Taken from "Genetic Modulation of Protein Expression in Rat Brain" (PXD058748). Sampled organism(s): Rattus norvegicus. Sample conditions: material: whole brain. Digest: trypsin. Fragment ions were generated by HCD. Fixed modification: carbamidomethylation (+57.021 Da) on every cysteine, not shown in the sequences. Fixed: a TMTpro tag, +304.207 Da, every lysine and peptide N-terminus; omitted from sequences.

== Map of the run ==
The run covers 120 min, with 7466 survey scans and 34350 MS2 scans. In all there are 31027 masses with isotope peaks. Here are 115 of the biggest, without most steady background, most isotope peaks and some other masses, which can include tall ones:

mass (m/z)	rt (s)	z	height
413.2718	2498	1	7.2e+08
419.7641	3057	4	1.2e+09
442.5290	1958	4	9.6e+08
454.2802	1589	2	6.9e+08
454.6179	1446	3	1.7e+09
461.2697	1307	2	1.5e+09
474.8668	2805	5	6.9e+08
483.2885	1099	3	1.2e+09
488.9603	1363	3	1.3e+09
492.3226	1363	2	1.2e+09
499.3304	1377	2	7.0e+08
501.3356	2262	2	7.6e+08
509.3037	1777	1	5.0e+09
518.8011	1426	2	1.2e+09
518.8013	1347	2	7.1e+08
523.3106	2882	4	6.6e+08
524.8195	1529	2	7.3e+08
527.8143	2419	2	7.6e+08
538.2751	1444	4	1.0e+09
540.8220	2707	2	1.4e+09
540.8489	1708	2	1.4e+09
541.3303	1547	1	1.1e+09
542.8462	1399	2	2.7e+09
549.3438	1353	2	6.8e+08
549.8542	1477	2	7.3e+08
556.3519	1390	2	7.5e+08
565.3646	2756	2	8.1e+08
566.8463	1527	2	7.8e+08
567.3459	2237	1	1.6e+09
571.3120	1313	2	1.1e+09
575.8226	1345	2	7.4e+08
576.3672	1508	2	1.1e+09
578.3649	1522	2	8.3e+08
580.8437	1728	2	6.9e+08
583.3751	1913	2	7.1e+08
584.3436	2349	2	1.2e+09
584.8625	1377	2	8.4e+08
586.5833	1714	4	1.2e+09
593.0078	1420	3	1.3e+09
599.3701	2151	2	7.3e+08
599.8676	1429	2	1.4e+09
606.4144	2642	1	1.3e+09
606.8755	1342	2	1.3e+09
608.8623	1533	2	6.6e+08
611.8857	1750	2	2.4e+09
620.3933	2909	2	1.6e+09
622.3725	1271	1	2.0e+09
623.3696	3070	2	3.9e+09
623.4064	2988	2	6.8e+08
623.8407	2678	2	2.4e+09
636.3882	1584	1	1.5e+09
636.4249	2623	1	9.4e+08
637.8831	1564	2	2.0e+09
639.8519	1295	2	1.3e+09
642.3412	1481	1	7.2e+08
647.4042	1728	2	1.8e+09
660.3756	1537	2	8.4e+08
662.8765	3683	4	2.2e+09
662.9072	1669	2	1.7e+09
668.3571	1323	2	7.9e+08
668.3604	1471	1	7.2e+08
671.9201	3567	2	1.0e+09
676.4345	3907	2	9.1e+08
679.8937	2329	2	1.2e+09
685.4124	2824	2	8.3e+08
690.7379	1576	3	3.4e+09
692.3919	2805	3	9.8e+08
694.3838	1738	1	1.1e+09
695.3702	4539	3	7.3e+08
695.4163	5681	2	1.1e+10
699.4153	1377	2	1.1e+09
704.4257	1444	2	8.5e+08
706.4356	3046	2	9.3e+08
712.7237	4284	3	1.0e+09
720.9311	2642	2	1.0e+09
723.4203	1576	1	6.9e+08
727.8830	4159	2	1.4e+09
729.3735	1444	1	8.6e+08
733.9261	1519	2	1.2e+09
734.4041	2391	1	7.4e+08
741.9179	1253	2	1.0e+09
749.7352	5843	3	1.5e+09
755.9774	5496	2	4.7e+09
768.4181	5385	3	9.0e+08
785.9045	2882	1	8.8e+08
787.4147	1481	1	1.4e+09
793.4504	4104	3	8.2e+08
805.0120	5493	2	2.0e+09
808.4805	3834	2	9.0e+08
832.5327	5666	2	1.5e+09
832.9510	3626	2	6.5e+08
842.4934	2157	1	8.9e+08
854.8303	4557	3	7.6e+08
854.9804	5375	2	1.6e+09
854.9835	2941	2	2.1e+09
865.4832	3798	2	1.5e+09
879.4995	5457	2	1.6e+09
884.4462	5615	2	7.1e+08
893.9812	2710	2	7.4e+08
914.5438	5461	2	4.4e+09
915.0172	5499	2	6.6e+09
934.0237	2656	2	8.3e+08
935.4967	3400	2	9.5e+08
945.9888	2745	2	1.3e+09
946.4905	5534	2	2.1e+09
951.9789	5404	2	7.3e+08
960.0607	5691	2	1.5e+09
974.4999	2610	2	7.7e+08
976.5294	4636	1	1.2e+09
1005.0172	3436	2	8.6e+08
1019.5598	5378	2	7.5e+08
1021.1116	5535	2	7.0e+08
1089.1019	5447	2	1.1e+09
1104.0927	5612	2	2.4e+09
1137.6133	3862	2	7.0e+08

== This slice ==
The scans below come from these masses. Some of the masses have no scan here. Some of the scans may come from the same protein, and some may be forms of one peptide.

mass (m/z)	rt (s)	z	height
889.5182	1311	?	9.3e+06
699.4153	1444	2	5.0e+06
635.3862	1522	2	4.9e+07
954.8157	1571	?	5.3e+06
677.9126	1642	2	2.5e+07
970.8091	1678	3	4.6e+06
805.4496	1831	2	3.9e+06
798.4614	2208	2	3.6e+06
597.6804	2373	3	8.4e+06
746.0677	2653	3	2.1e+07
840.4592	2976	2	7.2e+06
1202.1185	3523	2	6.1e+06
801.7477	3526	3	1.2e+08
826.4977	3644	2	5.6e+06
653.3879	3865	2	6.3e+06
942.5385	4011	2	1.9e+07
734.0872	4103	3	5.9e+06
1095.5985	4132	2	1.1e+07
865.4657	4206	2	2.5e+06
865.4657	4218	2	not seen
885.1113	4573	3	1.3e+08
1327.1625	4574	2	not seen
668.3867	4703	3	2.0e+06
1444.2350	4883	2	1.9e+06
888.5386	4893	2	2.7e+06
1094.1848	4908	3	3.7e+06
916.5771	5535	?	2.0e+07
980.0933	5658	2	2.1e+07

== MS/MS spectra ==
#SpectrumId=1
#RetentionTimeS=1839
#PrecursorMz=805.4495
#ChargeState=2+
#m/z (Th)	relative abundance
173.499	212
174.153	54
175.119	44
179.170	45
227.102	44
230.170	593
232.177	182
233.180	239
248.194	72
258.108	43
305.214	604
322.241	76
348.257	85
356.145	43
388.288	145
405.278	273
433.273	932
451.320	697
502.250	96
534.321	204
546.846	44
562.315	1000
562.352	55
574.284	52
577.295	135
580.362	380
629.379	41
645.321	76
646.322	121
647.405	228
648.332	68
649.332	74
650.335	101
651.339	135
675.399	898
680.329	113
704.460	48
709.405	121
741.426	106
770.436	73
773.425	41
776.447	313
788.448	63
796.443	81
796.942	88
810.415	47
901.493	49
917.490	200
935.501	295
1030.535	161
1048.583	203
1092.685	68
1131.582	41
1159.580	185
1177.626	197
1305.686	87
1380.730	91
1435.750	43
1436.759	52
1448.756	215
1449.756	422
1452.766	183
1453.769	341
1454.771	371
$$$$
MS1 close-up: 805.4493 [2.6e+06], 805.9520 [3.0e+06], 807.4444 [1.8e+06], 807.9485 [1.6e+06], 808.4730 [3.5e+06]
Proposed peptide: QELEPEEK [very strong, 99%]
Source protein: A-kinase anchoring protein 9 (Akap9, A0A0G2K548)
Assigned peaks: int EP = 227.102; whole tag = 305.214; int EPE = 356.145; a1 = 405.278; b1 = 433.273; y1 = 451.320; a2 = 534.321; b2 = 562.315; y2-H2O = 562.352; y2 = 580.362; a3 = 647.405; b3 = 675.399; y3 = 709.405; y4-H2O = 788.448; prec-H2O^2 = 796.443; prec-NH3^2 = 796.942; b5 = 901.493; y5-H2O = 917.490; y5 = 935.501; b6 = 1030.535; y6 = 1048.583; a7 = 1131.582; b7 = 1159.580; y7 = 1177.626

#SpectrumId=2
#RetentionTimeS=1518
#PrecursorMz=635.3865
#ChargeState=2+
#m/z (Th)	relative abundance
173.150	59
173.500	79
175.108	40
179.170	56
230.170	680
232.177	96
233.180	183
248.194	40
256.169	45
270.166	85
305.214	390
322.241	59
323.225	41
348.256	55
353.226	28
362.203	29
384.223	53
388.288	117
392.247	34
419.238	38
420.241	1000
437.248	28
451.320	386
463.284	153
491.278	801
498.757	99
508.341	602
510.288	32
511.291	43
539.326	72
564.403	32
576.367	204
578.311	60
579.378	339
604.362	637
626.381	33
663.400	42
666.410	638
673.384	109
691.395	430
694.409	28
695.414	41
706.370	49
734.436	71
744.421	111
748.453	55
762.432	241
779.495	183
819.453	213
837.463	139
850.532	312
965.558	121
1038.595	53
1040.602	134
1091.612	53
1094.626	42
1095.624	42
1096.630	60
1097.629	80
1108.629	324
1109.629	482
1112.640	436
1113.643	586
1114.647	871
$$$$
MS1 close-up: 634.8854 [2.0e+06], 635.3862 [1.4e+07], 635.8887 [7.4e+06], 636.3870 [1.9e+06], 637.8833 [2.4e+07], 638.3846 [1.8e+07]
Proposed peptide: DAISAGK [very strong, 99%]
Source protein: Calcium homeostasis endoplasmic reticulum protein (Cherp, D3ZAX5)
Assigned peaks: whole tag = 305.214; a1 = 392.247; b1 = 420.241; y1 = 451.320; a2 = 463.284; b2 = 491.278; y2 = 508.341; a3 = 576.367; y3 = 579.378; b3 = 604.362; prec-H2O^2 = 626.381; a4 = 663.400; y4 = 666.410; b4-H2O = 673.384; b4 = 691.395; a5 = 734.436; b5-H2O = 744.421; b5 = 762.432; y5 = 779.495; b6 = 819.453; y6 = 850.532

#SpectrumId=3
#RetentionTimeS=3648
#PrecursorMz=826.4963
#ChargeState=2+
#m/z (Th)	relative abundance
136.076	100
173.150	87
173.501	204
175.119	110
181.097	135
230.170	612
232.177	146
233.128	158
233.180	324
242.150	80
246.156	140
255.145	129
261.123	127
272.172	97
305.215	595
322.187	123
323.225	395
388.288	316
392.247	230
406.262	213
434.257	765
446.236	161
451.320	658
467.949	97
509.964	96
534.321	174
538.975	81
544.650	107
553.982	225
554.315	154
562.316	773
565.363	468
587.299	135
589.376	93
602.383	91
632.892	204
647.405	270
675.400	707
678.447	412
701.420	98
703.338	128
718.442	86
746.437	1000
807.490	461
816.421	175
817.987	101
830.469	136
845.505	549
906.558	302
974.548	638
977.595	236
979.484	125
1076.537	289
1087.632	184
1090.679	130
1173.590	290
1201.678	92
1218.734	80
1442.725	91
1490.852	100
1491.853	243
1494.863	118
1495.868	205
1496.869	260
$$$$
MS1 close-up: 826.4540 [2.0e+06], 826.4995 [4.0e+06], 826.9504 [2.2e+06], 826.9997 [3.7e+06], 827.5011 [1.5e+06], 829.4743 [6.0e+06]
Proposed peptide: EQLAVELNK [very strong, 99%]
Source protein: A-kinase anchoring protein 9 (Akap9, A0A0G2K548)
Assigned peaks: int QL = 242.150; whole tag = 305.215; a1 = 406.262; b1 = 434.257; y1 = 451.320; a2 = 534.321; b2 = 562.316; y2 = 565.363; a3 = 647.405; b3 = 675.400; y3 = 678.447; a4 = 718.442; b4 = 746.437; y4 = 807.490; prec-NH3^2 = 817.987; b5 = 845.505; y5 = 906.558; b6 = 974.548; y6 = 977.595; b7 = 1087.632; y7 = 1090.679; b8 = 1201.678; y8 = 1218.734

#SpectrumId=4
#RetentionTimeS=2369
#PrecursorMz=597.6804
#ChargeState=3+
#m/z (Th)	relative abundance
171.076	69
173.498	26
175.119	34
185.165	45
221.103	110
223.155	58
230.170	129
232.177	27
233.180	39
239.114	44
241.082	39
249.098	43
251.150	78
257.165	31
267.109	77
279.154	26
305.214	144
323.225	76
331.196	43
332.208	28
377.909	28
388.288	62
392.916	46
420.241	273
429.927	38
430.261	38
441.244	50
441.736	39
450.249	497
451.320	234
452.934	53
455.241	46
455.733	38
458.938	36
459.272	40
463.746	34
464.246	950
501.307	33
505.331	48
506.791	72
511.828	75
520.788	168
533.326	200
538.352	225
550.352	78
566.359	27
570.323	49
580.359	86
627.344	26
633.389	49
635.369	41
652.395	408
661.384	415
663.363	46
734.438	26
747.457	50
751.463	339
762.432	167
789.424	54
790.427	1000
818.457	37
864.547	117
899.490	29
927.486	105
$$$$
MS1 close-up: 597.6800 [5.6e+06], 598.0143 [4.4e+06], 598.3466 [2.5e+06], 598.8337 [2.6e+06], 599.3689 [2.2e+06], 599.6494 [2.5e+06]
Proposed peptide: DLQEHLVNSK [very strong, 99%]
Source protein: A-kinase anchoring protein 9 (Akap9, A0A0G2K548)
Assigned peaks: int HL-CO = 223.155; int EH-CO = 239.114; int EH-H2O = 249.098; int HL = 251.150; int EH = 267.109; whole tag = 305.214; b1 = 420.241; y1 = 451.320; b5-H2O^2 = 455.241; b5-NH3^2 = 455.733; b5^2 = 464.246; y6^2 = 501.307; a2 = 505.331; b6^2 = 520.788; b2 = 533.326; y2 = 538.352; b7^2 = 570.323; b8^2 = 627.344; a3 = 633.389; y3-NH3 = 635.369; y3 = 652.395; b3 = 661.384; y4-NH3 = 734.438; y4 = 751.463; a4 = 762.432; b4 = 790.427; y5 = 864.547; a5 = 899.490; b5 = 927.486

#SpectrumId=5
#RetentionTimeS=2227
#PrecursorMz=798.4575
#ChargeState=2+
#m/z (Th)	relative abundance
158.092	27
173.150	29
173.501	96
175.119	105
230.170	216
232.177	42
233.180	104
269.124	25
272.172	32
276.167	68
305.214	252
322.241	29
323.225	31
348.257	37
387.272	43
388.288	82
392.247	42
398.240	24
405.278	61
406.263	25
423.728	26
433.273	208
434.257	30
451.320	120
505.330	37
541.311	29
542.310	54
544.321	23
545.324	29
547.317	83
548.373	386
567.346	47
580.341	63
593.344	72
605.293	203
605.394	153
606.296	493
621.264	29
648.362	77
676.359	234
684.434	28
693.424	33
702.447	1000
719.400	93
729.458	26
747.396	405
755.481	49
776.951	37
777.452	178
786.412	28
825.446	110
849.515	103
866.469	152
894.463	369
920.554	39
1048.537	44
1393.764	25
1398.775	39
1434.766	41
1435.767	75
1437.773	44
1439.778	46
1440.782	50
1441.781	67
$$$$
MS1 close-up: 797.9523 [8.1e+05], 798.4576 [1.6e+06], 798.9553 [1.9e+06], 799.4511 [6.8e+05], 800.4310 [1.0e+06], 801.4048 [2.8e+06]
Proposed peptide: QNEAFPGPK [very strong, 99%]
Source protein: Autophagy related 2A (Atg2a, A0A8I6A310)
Assigned peaks: whole tag = 305.214; a1 = 405.278; b1 = 433.273; y1 = 451.320; b2 = 547.317; y2 = 548.373; y3 = 605.394; a3 = 648.362; b3 = 676.359; y4-H2O = 684.434; y4 = 702.447; a4 = 719.400; b4 = 747.396; y5 = 849.515; a5 = 866.469; b5 = 894.463; y6 = 920.554; b7 = 1048.537

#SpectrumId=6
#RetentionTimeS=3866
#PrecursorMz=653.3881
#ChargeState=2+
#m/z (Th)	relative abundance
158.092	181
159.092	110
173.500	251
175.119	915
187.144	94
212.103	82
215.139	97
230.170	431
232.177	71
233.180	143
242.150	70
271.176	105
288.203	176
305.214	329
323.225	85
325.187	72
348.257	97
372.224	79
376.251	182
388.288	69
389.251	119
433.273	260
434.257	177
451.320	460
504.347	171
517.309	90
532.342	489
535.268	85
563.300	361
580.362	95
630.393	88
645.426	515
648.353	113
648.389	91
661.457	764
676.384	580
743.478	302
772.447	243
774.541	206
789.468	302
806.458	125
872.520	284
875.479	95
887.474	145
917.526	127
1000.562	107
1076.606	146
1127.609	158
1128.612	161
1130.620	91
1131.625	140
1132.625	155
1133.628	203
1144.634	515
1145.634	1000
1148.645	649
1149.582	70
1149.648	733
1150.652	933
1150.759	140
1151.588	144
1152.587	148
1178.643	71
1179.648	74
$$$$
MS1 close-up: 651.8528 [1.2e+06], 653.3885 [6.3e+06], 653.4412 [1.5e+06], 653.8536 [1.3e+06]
Proposed peptide: EELLQTLR [very strong, 99%]
Source protein: Cytoplasmic tRNA 2-thiolation protein 2 (Ctu2, Q3B7U4)
Assigned peaks: y1-NH3 = 158.092; y1 = 175.119; y2-NH3 = 271.176; y2 = 288.203; whole tag = 305.214; y3-NH3 = 372.224; y3 = 389.251; b1 = 434.257; y4 = 517.309; b2 = 563.300; y5 = 630.393; a3 = 648.389; b3 = 676.384; y6 = 743.478; b4 = 789.468; y7 = 872.520; b5 = 917.526; b6-H2O = 1000.562

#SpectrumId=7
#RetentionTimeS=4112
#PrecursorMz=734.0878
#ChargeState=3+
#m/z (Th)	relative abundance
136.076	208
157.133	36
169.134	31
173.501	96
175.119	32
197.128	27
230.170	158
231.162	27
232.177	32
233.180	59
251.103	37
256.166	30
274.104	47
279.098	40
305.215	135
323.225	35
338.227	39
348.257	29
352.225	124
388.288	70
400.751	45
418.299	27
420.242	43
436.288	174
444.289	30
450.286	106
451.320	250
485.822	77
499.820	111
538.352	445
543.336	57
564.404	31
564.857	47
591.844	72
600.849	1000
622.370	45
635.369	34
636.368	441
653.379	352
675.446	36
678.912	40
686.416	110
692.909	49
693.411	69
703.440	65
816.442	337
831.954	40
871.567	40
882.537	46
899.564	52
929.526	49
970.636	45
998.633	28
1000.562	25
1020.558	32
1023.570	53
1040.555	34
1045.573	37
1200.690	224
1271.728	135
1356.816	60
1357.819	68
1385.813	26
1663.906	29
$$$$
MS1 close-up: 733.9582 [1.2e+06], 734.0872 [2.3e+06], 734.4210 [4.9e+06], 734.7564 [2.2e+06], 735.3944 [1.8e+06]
Proposed peptide: RLEPVVSDAIYDSK [very strong, 99%]
Source protein: Nuclear factor NF-kappa-B p105 subunit (Nfkb1, Q63369)
Assigned peaks: immonium Y = 136.076; int PV-CO = 169.134; int PV = 197.128; b1^2 = 231.162; int YD-CO = 251.103; int SDA = 274.104; int YD = 279.098; whole tag = 305.215; b3^2 = 352.225; b4^2 = 400.751; b5^2 = 450.286; y1 = 451.320; b6^2 = 499.820; y2 = 538.352; b7^2 = 543.336; b8-H2O^2 = 591.844; b8^2 = 600.849; y3-H2O = 635.369; b9^2 = 636.368; y3 = 653.379; a3 = 675.446; b3-NH3 = 686.416; b10^2 = 692.909; b10^2+i = 693.411; b3 = 703.440; y4 = 816.442; b12^2 = 831.954; a5 = 871.567; b5-NH3 = 882.537; b5 = 899.564; y5 = 929.526; a6 = 970.636; b6 = 998.633; y6 = 1000.562; b8 = 1200.690; b9 = 1271.728

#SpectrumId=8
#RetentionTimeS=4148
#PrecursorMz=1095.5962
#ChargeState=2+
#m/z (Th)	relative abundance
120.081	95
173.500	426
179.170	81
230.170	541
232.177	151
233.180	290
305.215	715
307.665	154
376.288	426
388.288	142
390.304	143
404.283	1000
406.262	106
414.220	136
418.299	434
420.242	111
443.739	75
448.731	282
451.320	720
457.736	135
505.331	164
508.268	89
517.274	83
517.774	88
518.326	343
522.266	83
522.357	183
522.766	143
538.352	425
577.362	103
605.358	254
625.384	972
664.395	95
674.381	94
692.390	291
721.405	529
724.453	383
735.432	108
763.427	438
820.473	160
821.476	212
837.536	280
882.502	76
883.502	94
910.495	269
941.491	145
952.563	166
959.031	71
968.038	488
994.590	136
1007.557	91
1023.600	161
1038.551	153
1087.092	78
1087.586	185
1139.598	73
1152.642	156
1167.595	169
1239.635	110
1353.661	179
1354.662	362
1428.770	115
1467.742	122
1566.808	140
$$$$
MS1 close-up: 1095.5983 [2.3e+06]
Proposed peptide: VNSSAFQEADIVSSK [very strong, 99%]
Source protein: Protocadherin 10 (Pcdh10, D3ZRX7)
Assigned peaks: immonium F = 120.081; whole tag = 305.215; a1 = 376.288; b1 = 404.283; y1 = 451.320; b2 = 518.326; y2 = 538.352; a3 = 577.362; b3 = 605.358; y3 = 625.384; a4 = 664.395; b4-H2O = 674.381; b4 = 692.390; y4 = 724.453; a5 = 735.432; b5 = 763.427; y5 = 837.536; a6 = 882.502; b6 = 910.495; y6 = 952.563; y7 = 1023.600; b7 = 1038.551; prec-NH3^2 = 1087.092; prec-NH3^2+i = 1087.586; a8 = 1139.598; y8 = 1152.642; b8 = 1167.595; b10 = 1353.661

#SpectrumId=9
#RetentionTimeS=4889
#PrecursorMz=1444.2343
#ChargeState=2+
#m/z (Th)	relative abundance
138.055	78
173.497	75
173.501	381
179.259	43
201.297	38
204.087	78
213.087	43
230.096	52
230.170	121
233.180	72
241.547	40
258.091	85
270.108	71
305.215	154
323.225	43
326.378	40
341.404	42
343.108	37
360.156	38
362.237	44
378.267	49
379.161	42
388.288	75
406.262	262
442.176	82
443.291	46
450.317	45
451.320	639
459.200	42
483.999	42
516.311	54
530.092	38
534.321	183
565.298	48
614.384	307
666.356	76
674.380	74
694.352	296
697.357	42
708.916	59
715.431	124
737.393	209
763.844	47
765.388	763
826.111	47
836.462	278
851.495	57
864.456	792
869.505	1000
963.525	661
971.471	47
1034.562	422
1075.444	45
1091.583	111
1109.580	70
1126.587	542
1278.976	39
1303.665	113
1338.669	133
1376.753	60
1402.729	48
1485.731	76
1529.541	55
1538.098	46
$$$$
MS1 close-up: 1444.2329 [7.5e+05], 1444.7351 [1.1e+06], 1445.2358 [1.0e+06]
Proposed peptide: TQCAVVAGPDVFPDPCPGTYK [very strong, 99%]
Source protein: Adhesion G protein-coupled receptor L3 (Adgrl3, Q9Z173)
Assigned peaks: int PD = 213.087; int PC-CO = 230.096; int PC = 258.091; int GPD = 270.108; whole tag = 305.215; int FPD = 360.156; a1 = 378.267; b1 = 406.262; y1 = 451.320; int QCAV = 459.200; b2-H2O = 516.311; b2 = 534.321; y2 = 614.384; a3 = 666.356; b3 = 694.352; y3 = 715.431; a4 = 737.393; b4 = 765.388; a5 = 836.462; y5-H2O = 851.495; b5 = 864.456; y5 = 869.505; b6 = 963.525; b7 = 1034.562; b8 = 1091.583; y7 = 1126.587; b10 = 1303.665; y9 = 1338.669; b11 = 1402.729; y10 = 1485.731

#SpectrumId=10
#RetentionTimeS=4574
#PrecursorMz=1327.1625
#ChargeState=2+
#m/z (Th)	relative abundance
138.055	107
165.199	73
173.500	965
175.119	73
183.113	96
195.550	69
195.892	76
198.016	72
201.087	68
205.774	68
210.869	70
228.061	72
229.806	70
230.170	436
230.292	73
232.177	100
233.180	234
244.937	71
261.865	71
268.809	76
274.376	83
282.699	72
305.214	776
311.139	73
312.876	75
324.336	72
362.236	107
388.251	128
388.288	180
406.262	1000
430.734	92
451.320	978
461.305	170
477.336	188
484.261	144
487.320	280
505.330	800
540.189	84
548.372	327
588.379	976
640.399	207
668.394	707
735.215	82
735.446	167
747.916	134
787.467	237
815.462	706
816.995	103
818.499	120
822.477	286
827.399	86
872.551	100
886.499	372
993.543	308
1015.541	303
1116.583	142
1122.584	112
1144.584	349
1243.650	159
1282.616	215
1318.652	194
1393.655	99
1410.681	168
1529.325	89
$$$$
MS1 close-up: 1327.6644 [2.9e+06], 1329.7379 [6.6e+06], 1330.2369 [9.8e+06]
Proposed peptide: TVYFAEEVQCEGNSFHK [very strong, 99%]
Source protein: Cysteine and glycine-rich protein 1 (Csrp1, P47875)
Assigned peaks: int AE = 201.087; whole tag = 305.214; int YF = 311.139; b1 = 406.262; y1 = 451.320; a2 = 477.336; b2-H2O = 487.320; b2 = 505.330; y2 = 588.379; a3 = 640.399; b3 = 668.394; y3 = 735.446; a4 = 787.467; b4 = 815.462; y4 = 822.477; b5 = 886.499; y6 = 993.543; b6 = 1015.541; a7 = 1116.583; y7 = 1122.584; b7 = 1144.584; b8 = 1243.650; y8 = 1282.616; prec-NH3^2 = 1318.652; y9-NH3 = 1393.655; y9 = 1410.681

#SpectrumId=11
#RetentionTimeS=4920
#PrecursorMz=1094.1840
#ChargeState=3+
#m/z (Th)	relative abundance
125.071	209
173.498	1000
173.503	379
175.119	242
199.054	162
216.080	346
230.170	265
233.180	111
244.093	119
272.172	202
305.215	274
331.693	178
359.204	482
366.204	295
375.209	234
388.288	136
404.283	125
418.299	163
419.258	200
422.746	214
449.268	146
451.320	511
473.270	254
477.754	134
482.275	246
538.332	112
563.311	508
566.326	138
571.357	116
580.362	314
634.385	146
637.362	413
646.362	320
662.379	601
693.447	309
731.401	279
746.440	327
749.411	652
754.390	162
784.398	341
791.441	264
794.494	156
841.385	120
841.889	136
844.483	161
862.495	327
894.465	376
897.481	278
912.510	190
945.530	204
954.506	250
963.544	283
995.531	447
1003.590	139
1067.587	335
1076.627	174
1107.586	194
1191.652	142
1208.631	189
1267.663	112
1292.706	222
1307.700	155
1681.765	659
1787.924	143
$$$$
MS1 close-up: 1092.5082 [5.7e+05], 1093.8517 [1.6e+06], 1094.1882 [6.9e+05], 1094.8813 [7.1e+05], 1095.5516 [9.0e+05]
Proposed peptide: GSNVSLTLDM(ox)CTPGCNEEGFGYLVSPR [very strong, 99%]
Source protein: Tyrosine-protein phosphatase non-receptor type 5 (Ptpn5, P35234)
Assigned peaks: y1 = 175.119; y2 = 272.172; whole tag = 305.215; y3 = 359.204; b2 = 449.268; b3 = 563.311; y5 = 571.357; a4 = 634.385; b4 = 662.379; b5-H2O = 731.401; b5 = 749.411; y7 = 791.441; y15^2 = 841.385; y15^2+i = 841.889; b6-H2O = 844.483; b6 = 862.495; b7-H2O = 945.530; b7 = 963.544; y9 = 995.531; b8 = 1076.627; b9 = 1191.652; y15 = 1681.765

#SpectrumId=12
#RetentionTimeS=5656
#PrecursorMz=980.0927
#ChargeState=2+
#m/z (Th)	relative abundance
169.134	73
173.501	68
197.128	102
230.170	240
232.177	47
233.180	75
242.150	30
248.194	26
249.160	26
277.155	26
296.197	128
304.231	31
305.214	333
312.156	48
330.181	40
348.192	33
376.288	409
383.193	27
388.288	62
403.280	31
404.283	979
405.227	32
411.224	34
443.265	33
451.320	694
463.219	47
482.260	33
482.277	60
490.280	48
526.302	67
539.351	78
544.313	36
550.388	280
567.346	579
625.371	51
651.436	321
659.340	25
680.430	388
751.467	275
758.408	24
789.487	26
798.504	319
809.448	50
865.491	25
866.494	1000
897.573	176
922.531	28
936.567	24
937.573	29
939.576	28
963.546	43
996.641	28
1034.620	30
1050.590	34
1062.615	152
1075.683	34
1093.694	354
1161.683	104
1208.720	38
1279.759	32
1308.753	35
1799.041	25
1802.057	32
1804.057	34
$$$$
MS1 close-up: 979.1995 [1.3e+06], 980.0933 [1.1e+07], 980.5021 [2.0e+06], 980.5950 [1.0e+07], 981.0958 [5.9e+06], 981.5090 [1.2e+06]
Proposed peptide: VYLADPVVFTVK [very strong, 99%]
Source protein: Adhesion G protein-coupled receptor L3 (Adgrl3, Q9Z173)
Assigned peaks: int PV-CO = 169.134; int PV = 197.128; int YL-CO = 249.160; int YL = 277.155; int PVV = 296.197; whole tag = 305.214; int DPV = 312.156; int YLA = 348.192; a1 = 376.288; int ADPV = 383.193; b1 = 404.283; int DPVV = 411.224; int PVVF = 443.265; y1 = 451.320; int YLAD = 463.219; a2 = 539.351; int PVVFT = 544.313; y2 = 550.388; b2 = 567.346; y3 = 651.436; b3 = 680.430; b4 = 751.467; y4 = 798.504; b5 = 866.494; y5 = 897.573; b6 = 963.546; y6 = 996.641; a7 = 1034.620; b7 = 1062.615; y7-H2O = 1075.683; y7 = 1093.694; b8 = 1161.683; y8 = 1208.720; y9 = 1279.759; b9 = 1308.753

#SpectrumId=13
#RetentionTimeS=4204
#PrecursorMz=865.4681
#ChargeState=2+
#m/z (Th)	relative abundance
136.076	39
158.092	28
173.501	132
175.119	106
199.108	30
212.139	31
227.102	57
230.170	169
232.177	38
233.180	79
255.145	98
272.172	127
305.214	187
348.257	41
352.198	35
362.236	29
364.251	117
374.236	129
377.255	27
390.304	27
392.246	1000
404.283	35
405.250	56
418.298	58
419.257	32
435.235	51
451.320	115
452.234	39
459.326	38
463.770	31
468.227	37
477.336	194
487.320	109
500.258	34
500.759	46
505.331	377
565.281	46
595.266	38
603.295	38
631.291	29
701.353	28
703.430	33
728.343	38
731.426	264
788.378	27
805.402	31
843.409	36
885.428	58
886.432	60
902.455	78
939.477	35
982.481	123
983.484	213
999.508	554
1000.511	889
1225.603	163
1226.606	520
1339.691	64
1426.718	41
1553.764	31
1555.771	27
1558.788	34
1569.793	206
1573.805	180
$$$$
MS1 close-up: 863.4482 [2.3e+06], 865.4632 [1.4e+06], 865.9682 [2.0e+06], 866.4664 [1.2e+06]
Proposed peptide: SIPEPPPLCYPR [very strong, 99%]
Source protein: Rho GTPase activating protein 23 (Arhgap23, F1M2D4)
Assigned peaks: immonium Y = 136.076; y1-NH3 = 158.092; y1 = 175.119; int PE-CO = 199.108; int PE = 227.102; y2-NH3 = 255.145; y2 = 272.172; whole tag = 305.214; a1 = 364.251; b1 = 392.246; int PPPL = 405.250; y3 = 435.235; int PPLC = 468.227; a2 = 477.336; b2-H2O = 487.320; y8^2 = 500.258; b2 = 505.331; int PPPLC = 565.281; y4 = 595.266; int PPLCY = 631.291; a4 = 703.430; int PPPLCY = 728.343; b4 = 731.426; y6-NH3 = 788.378; y6 = 805.402; y7-NH3 = 885.428; y7-NH3+i = 886.432; y7 = 902.455; y8-NH3 = 982.481; y8 = 999.508; y10 = 1225.603

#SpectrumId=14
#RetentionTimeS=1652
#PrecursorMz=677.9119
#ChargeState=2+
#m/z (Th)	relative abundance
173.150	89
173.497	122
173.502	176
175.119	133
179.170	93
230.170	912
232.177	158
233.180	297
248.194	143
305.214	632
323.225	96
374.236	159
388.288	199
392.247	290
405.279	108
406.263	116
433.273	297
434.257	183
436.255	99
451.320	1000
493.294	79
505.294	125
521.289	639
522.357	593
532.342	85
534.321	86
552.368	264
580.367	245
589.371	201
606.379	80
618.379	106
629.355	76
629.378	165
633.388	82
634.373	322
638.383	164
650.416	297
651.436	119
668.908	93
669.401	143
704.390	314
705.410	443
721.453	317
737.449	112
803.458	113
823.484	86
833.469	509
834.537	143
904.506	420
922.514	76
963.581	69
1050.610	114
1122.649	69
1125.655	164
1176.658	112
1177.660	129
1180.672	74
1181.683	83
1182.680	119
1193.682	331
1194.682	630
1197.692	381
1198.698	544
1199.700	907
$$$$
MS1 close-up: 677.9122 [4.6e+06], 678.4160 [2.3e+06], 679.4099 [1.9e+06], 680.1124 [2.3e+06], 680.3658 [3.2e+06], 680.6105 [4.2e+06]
Proposed peptide: SELAQAK [very strong, 99%]
Source protein: A-kinase anchoring protein 9 (Akap9, A0A0G2K548)
Assigned peaks: whole tag = 305.214; b1 = 392.247; y1 = 451.320; a2 = 493.294; b2 = 521.289; y2 = 522.357; a3 = 606.379; y3-NH3 = 633.388; b3 = 634.373; y3 = 650.416; prec-H2O^2 = 668.908; prec-NH3^2 = 669.401; b4 = 705.410; y4 = 721.453; b5 = 833.469; y5 = 834.537; b6 = 904.506; y6 = 963.581

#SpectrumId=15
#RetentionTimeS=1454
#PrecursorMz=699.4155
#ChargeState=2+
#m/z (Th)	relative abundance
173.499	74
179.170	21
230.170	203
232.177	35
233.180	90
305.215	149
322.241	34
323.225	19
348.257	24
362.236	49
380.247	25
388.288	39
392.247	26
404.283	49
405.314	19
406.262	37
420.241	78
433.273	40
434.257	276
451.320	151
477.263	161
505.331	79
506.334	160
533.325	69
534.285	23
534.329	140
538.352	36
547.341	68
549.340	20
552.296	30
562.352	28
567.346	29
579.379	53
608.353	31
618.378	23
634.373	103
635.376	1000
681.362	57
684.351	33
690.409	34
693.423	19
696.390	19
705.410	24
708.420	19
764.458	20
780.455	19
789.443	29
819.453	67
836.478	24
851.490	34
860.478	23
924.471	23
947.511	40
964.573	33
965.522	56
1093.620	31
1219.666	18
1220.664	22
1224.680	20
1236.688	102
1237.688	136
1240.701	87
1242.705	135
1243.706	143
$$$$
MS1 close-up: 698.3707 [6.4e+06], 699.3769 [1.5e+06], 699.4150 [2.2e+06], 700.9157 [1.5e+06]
Proposed peptide: ELSAGGQK [very strong, 99%]
Source protein: Membrane associated guanylate kinase, WW and PDZ domain containing 2 (Magi2, A0A8I6AQ06)
Assigned peaks: whole tag = 305.215; a1 = 406.262; b1 = 434.257; y1 = 451.320; b2 = 547.341; y2-NH3 = 562.352; y2 = 579.379; b3 = 634.373; prec-H2O^2 = 690.409; y4 = 693.423; b4 = 705.410; y5 = 764.458; b6 = 819.453; y6 = 851.490; b7 = 947.511; y7 = 964.573

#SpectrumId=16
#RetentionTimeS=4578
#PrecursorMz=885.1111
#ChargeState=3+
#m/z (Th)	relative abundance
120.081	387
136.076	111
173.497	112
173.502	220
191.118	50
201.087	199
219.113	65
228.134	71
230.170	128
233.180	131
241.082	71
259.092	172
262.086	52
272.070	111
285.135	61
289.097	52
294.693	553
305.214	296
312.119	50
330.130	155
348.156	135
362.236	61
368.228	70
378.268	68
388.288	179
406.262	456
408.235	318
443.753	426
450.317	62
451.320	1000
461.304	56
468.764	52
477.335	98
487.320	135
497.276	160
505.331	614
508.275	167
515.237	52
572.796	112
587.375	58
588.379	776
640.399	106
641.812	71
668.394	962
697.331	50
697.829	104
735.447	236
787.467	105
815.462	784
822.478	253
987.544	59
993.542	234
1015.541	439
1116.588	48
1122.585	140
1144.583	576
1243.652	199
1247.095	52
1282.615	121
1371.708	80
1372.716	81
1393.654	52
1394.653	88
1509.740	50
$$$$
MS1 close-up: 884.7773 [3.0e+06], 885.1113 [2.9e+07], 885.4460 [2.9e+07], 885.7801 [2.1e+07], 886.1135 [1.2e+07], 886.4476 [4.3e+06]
The same neutral mass as scan 10, in a different charge state and at about the same time. Shared peaks include that scan's b8, y1, y2, y3, y4, y6, y7 and y8.
Proposed peptide: TVYFAEEVQCEGNSFHK [very strong, 99%]
Source protein: Cysteine and glycine-rich protein 1 (Csrp1, P47875)
Assigned peaks: immonium F = 120.081; immonium Y = 136.076; int FA-CO = 191.118; int AE = 201.087; int FA = 219.113; int VQ = 228.134; int EE-H2O = 241.082; int EE = 259.092; int FH = 285.135; int QC = 289.097; y2^2 = 294.693; whole tag = 305.214; int AEE-H2O = 312.119; int AEE = 330.130; int FAE = 348.156; y3^2 = 368.228; a1 = 378.268; b1 = 406.262; y1 = 451.320; y5^2 = 468.764; a2 = 477.335; b2-H2O = 487.320; y6^2 = 497.276; b2 = 505.331; y2 = 588.379; a3 = 640.399; y8^2 = 641.812; b3 = 668.394; y9-NH3^2 = 697.331; y3 = 735.447; a4 = 787.467; b4 = 815.462; y4 = 822.478; a6 = 987.544; y6 = 993.542; b6 = 1015.541; a7 = 1116.588; y7 = 1122.585; b7 = 1144.583; b8 = 1243.652; y8 = 1282.615; b9 = 1371.708; b9+i = 1372.716; y9-NH3 = 1393.654; y10 = 1509.740

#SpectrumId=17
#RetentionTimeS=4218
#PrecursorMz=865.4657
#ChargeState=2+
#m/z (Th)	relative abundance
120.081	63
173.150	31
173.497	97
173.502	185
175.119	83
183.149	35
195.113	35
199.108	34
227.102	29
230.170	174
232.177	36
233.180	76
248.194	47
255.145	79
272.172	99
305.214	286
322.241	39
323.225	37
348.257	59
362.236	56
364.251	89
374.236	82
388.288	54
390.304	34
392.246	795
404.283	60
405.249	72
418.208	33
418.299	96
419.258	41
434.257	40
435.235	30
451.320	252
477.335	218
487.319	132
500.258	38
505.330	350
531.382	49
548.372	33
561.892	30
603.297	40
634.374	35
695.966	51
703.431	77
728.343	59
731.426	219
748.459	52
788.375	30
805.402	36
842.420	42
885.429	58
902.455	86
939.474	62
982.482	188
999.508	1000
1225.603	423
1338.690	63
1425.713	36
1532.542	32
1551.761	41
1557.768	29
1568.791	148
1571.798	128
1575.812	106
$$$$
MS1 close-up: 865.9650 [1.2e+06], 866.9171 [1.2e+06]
The same precursor as scan 13 and at about the same time. The peaks in common include scan 13's y1, y2, y3, y6, y7, y8, y8^2 and y10.
Proposed peptide: SIPEPPPLCYPR [very strong, 99%]
Source protein: Rho GTPase activating protein 23 (Arhgap23, F1M2D4)
Assigned peaks: y1 = 175.119; int PP = 195.113; int PE-CO = 199.108; int PE = 227.102; y2-NH3 = 255.145; y2 = 272.172; whole tag = 305.214; a1 = 364.251; b1 = 392.246; int PPPL = 405.249; y3-NH3 = 418.208; y3 = 435.235; a2 = 477.335; b2-H2O = 487.319; y8^2 = 500.258; b2 = 505.330; a4 = 703.431; int PPPLCY = 728.343; b4 = 731.426; y6-NH3 = 788.375; y6 = 805.402; y7-NH3 = 885.429; y7 = 902.455; y8-NH3 = 982.482; y8 = 999.508; y10 = 1225.603; y11 = 1338.690

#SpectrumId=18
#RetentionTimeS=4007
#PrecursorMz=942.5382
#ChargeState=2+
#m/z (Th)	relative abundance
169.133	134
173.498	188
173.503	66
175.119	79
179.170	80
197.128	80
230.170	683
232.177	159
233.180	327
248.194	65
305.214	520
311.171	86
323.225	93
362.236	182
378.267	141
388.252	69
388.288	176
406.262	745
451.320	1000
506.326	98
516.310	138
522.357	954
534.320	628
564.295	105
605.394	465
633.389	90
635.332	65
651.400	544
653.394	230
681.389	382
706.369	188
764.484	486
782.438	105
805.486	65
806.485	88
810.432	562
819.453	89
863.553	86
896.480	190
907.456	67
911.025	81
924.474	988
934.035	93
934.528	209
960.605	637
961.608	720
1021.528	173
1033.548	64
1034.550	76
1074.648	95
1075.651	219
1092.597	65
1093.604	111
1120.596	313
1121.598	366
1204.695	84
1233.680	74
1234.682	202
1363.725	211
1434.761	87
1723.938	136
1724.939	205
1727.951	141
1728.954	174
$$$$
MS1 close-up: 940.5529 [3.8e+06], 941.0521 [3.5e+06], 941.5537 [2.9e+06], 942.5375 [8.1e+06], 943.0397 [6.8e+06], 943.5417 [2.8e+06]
Proposed peptide: TQFENPVLEAK [very strong, 99%]
Source protein: Membrane associated guanylate kinase, WW and PDZ domain containing 2 (Magi2, A0A8I6AQ06)
Assigned peaks: int PV-CO = 169.133; int PV = 197.128; whole tag = 305.214; int NPV = 311.171; a1 = 378.267; b1 = 406.262; y1 = 451.320; a2 = 506.326; b2-H2O = 516.310; y2 = 522.357; b2 = 534.320; y3-H2O = 633.389; y3 = 651.400; a3 = 653.394; b3 = 681.389; y4 = 764.484; a4 = 782.438; b4 = 810.432; y5 = 863.553; a5 = 896.480; b5-NH3 = 907.456; b5 = 924.474; prec-NH3^2 = 934.035; y6 = 960.605; y6+i = 961.608; b6 = 1021.528; y7 = 1074.648; a7 = 1092.597; b7 = 1120.596; b7+i = 1121.598; b8 = 1233.680

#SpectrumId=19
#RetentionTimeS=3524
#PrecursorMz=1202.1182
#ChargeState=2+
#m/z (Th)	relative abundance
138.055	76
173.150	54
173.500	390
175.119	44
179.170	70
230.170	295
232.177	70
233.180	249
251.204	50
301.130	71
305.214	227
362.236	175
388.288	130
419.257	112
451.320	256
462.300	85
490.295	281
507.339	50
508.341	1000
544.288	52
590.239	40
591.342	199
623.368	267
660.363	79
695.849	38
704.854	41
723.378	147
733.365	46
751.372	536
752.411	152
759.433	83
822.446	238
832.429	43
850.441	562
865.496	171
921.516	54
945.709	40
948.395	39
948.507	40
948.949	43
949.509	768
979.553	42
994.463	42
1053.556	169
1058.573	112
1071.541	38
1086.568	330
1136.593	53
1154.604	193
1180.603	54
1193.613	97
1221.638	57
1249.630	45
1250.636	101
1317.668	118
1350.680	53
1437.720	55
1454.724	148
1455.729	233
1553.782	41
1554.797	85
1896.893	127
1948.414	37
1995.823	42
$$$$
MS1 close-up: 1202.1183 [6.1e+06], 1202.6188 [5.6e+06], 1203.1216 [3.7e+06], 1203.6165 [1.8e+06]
Proposed peptide: GQTCVVHYTGMLEDGK [very strong, 99%]
Source protein: Peptidyl-prolyl cis-trans isomerase FKBP1A (Fkbp1a, Q62658)
Assigned peaks: int HY = 301.130; whole tag = 305.214; b1 = 362.236; y1 = 451.320; a2 = 462.300; b2 = 490.295; y2 = 508.341; b3 = 591.342; y3 = 623.368; a4 = 723.378; b4-H2O = 733.365; b4 = 751.372; y4 = 752.411; a5 = 822.446; b5-H2O = 832.429; b5 = 850.441; y5 = 865.496; a6 = 921.516; b6 = 949.509; y7 = 1053.556; a7 = 1058.573; b7 = 1086.568; y8-H2O = 1136.593; y8 = 1154.604; prec-NH3^2 = 1193.613; a8 = 1221.638; b8 = 1249.630; y9 = 1317.668; b9 = 1350.680; y10 = 1454.724; y10+i = 1455.729; y11 = 1553.782

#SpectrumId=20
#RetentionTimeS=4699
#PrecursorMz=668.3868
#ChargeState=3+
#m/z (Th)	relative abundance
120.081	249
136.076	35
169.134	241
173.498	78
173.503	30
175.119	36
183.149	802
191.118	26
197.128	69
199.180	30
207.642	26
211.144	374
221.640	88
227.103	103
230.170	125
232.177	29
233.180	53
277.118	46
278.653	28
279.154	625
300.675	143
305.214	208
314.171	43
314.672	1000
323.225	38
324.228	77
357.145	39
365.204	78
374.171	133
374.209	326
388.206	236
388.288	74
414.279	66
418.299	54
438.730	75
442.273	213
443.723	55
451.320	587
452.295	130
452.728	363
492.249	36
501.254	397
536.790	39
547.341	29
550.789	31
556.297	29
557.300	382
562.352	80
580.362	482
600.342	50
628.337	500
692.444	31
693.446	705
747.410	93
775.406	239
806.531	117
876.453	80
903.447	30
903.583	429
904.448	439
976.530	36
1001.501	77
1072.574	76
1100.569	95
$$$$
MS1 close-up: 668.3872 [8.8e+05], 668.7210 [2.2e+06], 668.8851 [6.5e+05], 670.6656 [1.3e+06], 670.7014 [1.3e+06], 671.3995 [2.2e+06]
Proposed peptide: HDAFEPVPILEK [very strong, 99%]
Source protein: VPS39 subunit of HOPS complex (Vps39, A0A8I6A3C4)
Assigned peaks: immonium F = 120.081; int PV-CO = 169.134; int PI-CO = 183.149; int PV = 197.128; int PI = 211.144; b1^2 = 221.640; int EP = 227.103; int FE = 277.118; b2^2 = 279.154; whole tag = 305.214; b3^2 = 314.672; int PIL = 324.228; int FEP = 374.171; b4^2 = 388.206; a1 = 414.279; b1 = 442.273; b5-H2O^2 = 443.723; y1 = 451.320; y5^2 = 452.295; b5^2 = 452.728; b6-H2O^2 = 492.249; b6^2 = 501.254; b7^2 = 550.789; b2 = 557.300; y2-H2O = 562.352; y2 = 580.362; a3 = 600.342; b3 = 628.337; y3 = 693.446; a4 = 747.410; b4 = 775.406; y4 = 806.531; a5 = 876.453; y5 = 903.583; b5 = 904.448; b6 = 1001.501; a7 = 1072.574; b7 = 1100.569

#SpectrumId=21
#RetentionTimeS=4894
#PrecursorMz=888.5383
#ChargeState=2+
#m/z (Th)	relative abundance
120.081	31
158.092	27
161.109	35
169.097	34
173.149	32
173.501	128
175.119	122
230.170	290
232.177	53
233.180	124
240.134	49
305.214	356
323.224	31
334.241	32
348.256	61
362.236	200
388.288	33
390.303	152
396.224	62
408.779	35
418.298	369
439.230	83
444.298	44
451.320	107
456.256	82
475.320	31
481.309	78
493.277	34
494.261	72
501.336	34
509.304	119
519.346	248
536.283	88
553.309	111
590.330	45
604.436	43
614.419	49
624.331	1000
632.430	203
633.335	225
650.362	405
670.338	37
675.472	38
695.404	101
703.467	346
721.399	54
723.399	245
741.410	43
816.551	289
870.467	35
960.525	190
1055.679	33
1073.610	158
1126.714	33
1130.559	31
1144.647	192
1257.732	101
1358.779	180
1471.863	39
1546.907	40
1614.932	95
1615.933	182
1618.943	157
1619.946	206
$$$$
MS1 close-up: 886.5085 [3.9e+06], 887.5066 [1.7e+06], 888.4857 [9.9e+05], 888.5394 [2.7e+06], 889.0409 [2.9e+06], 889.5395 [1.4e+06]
Proposed peptide: LTLALAPAAPPPPSR [very strong, 99%]
Source protein: Proline rich 36 (Prr36, D3ZUH5)
Assigned peaks: y1-NH3 = 158.092; int AP = 169.097; y1 = 175.119; int APA = 240.134; whole tag = 305.214; a1 = 390.303; b1 = 418.298; y4-NH3 = 439.230; y4 = 456.256; b2-H2O = 501.336; b2 = 519.346; y5-NH3 = 536.283; y5 = 553.309; a3 = 604.436; b3-H2O = 614.419; b3 = 632.430; y6-NH3 = 633.335; y6 = 650.362; a4 = 675.472; b4 = 703.467; y7 = 721.399; b5 = 816.551; y10 = 960.525; b8 = 1055.679; y11 = 1073.610; b9 = 1126.714; y12 = 1144.647; y13 = 1257.732; y14 = 1358.779

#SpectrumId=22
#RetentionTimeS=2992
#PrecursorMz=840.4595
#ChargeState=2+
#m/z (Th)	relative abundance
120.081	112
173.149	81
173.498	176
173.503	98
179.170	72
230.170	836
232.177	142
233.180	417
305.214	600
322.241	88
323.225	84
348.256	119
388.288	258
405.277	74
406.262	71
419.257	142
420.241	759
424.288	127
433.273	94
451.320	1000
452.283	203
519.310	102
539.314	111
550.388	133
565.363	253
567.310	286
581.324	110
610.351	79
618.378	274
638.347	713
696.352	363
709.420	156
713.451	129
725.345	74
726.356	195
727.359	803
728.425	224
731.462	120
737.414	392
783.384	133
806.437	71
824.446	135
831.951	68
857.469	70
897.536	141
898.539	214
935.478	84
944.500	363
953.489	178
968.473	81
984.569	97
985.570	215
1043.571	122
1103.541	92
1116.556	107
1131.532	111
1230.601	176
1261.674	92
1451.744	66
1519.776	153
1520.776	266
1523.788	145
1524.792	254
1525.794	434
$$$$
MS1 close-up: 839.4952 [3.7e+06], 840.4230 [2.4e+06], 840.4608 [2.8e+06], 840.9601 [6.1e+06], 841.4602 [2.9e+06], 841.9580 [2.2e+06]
Proposed peptide: FEDSPSYVK [very strong, 99%]
Source protein: SWI/SNF related, matrix associated, actin dependent regulator of chromatin, subfamily a, member 5 (Smarca5, A0A8I5ZQQ5)
Assigned peaks: immonium F = 120.081; whole tag = 305.214; a1 = 424.288; y1 = 451.320; b1 = 452.283; y2 = 550.388; b2 = 581.324; b3 = 696.352; y3 = 713.451; b4 = 783.384; prec-NH3^2 = 831.951; y5 = 897.536; y6 = 984.569

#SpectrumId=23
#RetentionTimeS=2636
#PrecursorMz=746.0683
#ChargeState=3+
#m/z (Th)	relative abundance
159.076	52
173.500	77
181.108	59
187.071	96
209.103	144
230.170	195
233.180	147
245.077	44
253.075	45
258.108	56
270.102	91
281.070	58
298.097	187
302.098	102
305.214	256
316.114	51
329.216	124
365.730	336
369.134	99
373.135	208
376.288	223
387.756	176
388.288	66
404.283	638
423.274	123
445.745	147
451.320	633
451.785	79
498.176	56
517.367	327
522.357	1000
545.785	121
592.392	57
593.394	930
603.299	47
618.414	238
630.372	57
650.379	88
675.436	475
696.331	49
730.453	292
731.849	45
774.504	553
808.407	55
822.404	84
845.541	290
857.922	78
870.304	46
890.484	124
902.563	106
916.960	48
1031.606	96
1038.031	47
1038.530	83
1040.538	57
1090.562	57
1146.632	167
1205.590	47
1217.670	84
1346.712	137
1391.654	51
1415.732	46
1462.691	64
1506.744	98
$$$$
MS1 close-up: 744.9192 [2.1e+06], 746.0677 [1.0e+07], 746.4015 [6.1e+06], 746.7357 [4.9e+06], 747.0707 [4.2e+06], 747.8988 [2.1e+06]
Proposed peptide: VLTGVAGEDAECHAAK [very strong, 99%]
Source protein: Importin 7 (Predicted), isoform CRA_c (Ipo7, A6I801)
Assigned peaks: int TG = 159.076; int HA-CO = 181.108; int GE = 187.071; int HA = 209.103; int ED = 245.077; int AGE = 258.108; int CH-CO = 270.102; int CH = 298.097; int GED = 302.098; whole tag = 305.214; int EDA = 316.114; y4^2 = 365.730; int CHA = 369.134; int AGED = 373.135; a1 = 376.288; b1 = 404.283; y5^2 = 445.745; y1 = 451.320; int AECH = 498.176; b2 = 517.367; y2 = 522.357; y7^2 = 545.785; y3 = 593.394; y8^2 = 603.299; b3 = 618.414; b4 = 675.436; y10^2 = 696.331; y4 = 730.453; y11^2 = 731.849; b5 = 774.504; b13^2 = 822.404; b6 = 845.541; b14^2 = 857.922; y5 = 890.484; b7 = 902.563; y15^2 = 916.960; b8 = 1031.606; y7 = 1090.562; b9 = 1146.632; y8 = 1205.590; b10 = 1217.670; b11 = 1346.712; y10 = 1391.654; y11 = 1462.691; b12 = 1506.744

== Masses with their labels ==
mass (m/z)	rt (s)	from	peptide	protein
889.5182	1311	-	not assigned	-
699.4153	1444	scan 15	ELSAGGQK	Magi2
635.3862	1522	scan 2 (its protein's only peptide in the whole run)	DAISAGK	Cherp (rests on one peptide)
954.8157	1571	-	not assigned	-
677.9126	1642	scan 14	SELAQAK	Akap9
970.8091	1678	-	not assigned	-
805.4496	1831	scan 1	QELEPEEK	Akap9
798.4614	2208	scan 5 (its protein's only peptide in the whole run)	QNEAFPGPK	Atg2a (rests on one peptide)
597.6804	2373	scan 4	DLQEHLVNSK	Akap9
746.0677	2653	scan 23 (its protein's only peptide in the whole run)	VLTGVAGEDAECHAAK	Ipo7 (rests on one peptide)
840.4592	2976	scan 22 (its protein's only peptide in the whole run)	FEDSPSYVK	Smarca5 (rests on one peptide)
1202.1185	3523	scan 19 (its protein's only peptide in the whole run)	GQTCVVHYTGMLEDGK	Fkbp1a (rests on one peptide)
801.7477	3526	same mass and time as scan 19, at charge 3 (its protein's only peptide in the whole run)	GQTCVVHYTGMLEDGK	Fkbp1a (rests on one peptide)
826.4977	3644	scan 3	EQLAVELNK	Akap9
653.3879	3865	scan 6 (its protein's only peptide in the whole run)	EELLQTLR	Ctu2 (rests on one peptide)
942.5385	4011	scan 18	TQFENPVLEAK	Magi2
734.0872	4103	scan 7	RLEPVVSDAIYDSK	Nfkb1
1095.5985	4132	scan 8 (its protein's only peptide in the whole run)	VNSSAFQEADIVSSK	Pcdh10 (rests on one peptide)
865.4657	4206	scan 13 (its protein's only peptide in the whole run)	SIPEPPPLCYPR	Arhgap23 (rests on one peptide)
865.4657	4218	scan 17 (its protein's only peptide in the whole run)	SIPEPPPLCYPR	Arhgap23 (rests on one peptide)
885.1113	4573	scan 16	TVYFAEEVQCEGNSFHK	Csrp1
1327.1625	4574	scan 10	TVYFAEEVQCEGNSFHK	Csrp1
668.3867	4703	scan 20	HDAFEPVPILEK	Vps39
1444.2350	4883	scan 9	TQCAVVAGPDVFPDPCPGTYK	Adgrl3
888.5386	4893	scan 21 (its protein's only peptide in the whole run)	LTLALAPAAPPPPSR	Prr36 (rests on one peptide)
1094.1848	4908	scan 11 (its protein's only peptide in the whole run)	GSNVSLTLDM(ox)CTPGCNEEGFGYLVSPR	Ptpn5 (rests on one peptide)
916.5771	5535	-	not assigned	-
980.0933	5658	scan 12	VYLADPVVFTVK	Adgrl3

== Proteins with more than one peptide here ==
- Scans 1, 3, 4 and 14: 4 peptides of A-kinase anchoring protein 9 (Akap9, A0A0G2K548). These scans cover residues 684-693, 1863-1871, 3109-3115 and 3389-3396 of its 3847 residues.
- Scans 9 and 12: 2 peptides of Adhesion G protein-coupled receptor L3 (Adgrl3, Q9Z173). These scans cover residues 163-183 and 861-872 of its 1550 residues.
- Scans 15 and 18: 2 peptides of Membrane associated guanylate kinase, WW and PDZ domain containing 2 (Magi2, A0A8I6AQ06). These scans cover residues 374-384 and 1293-1300 of its 1416 residues.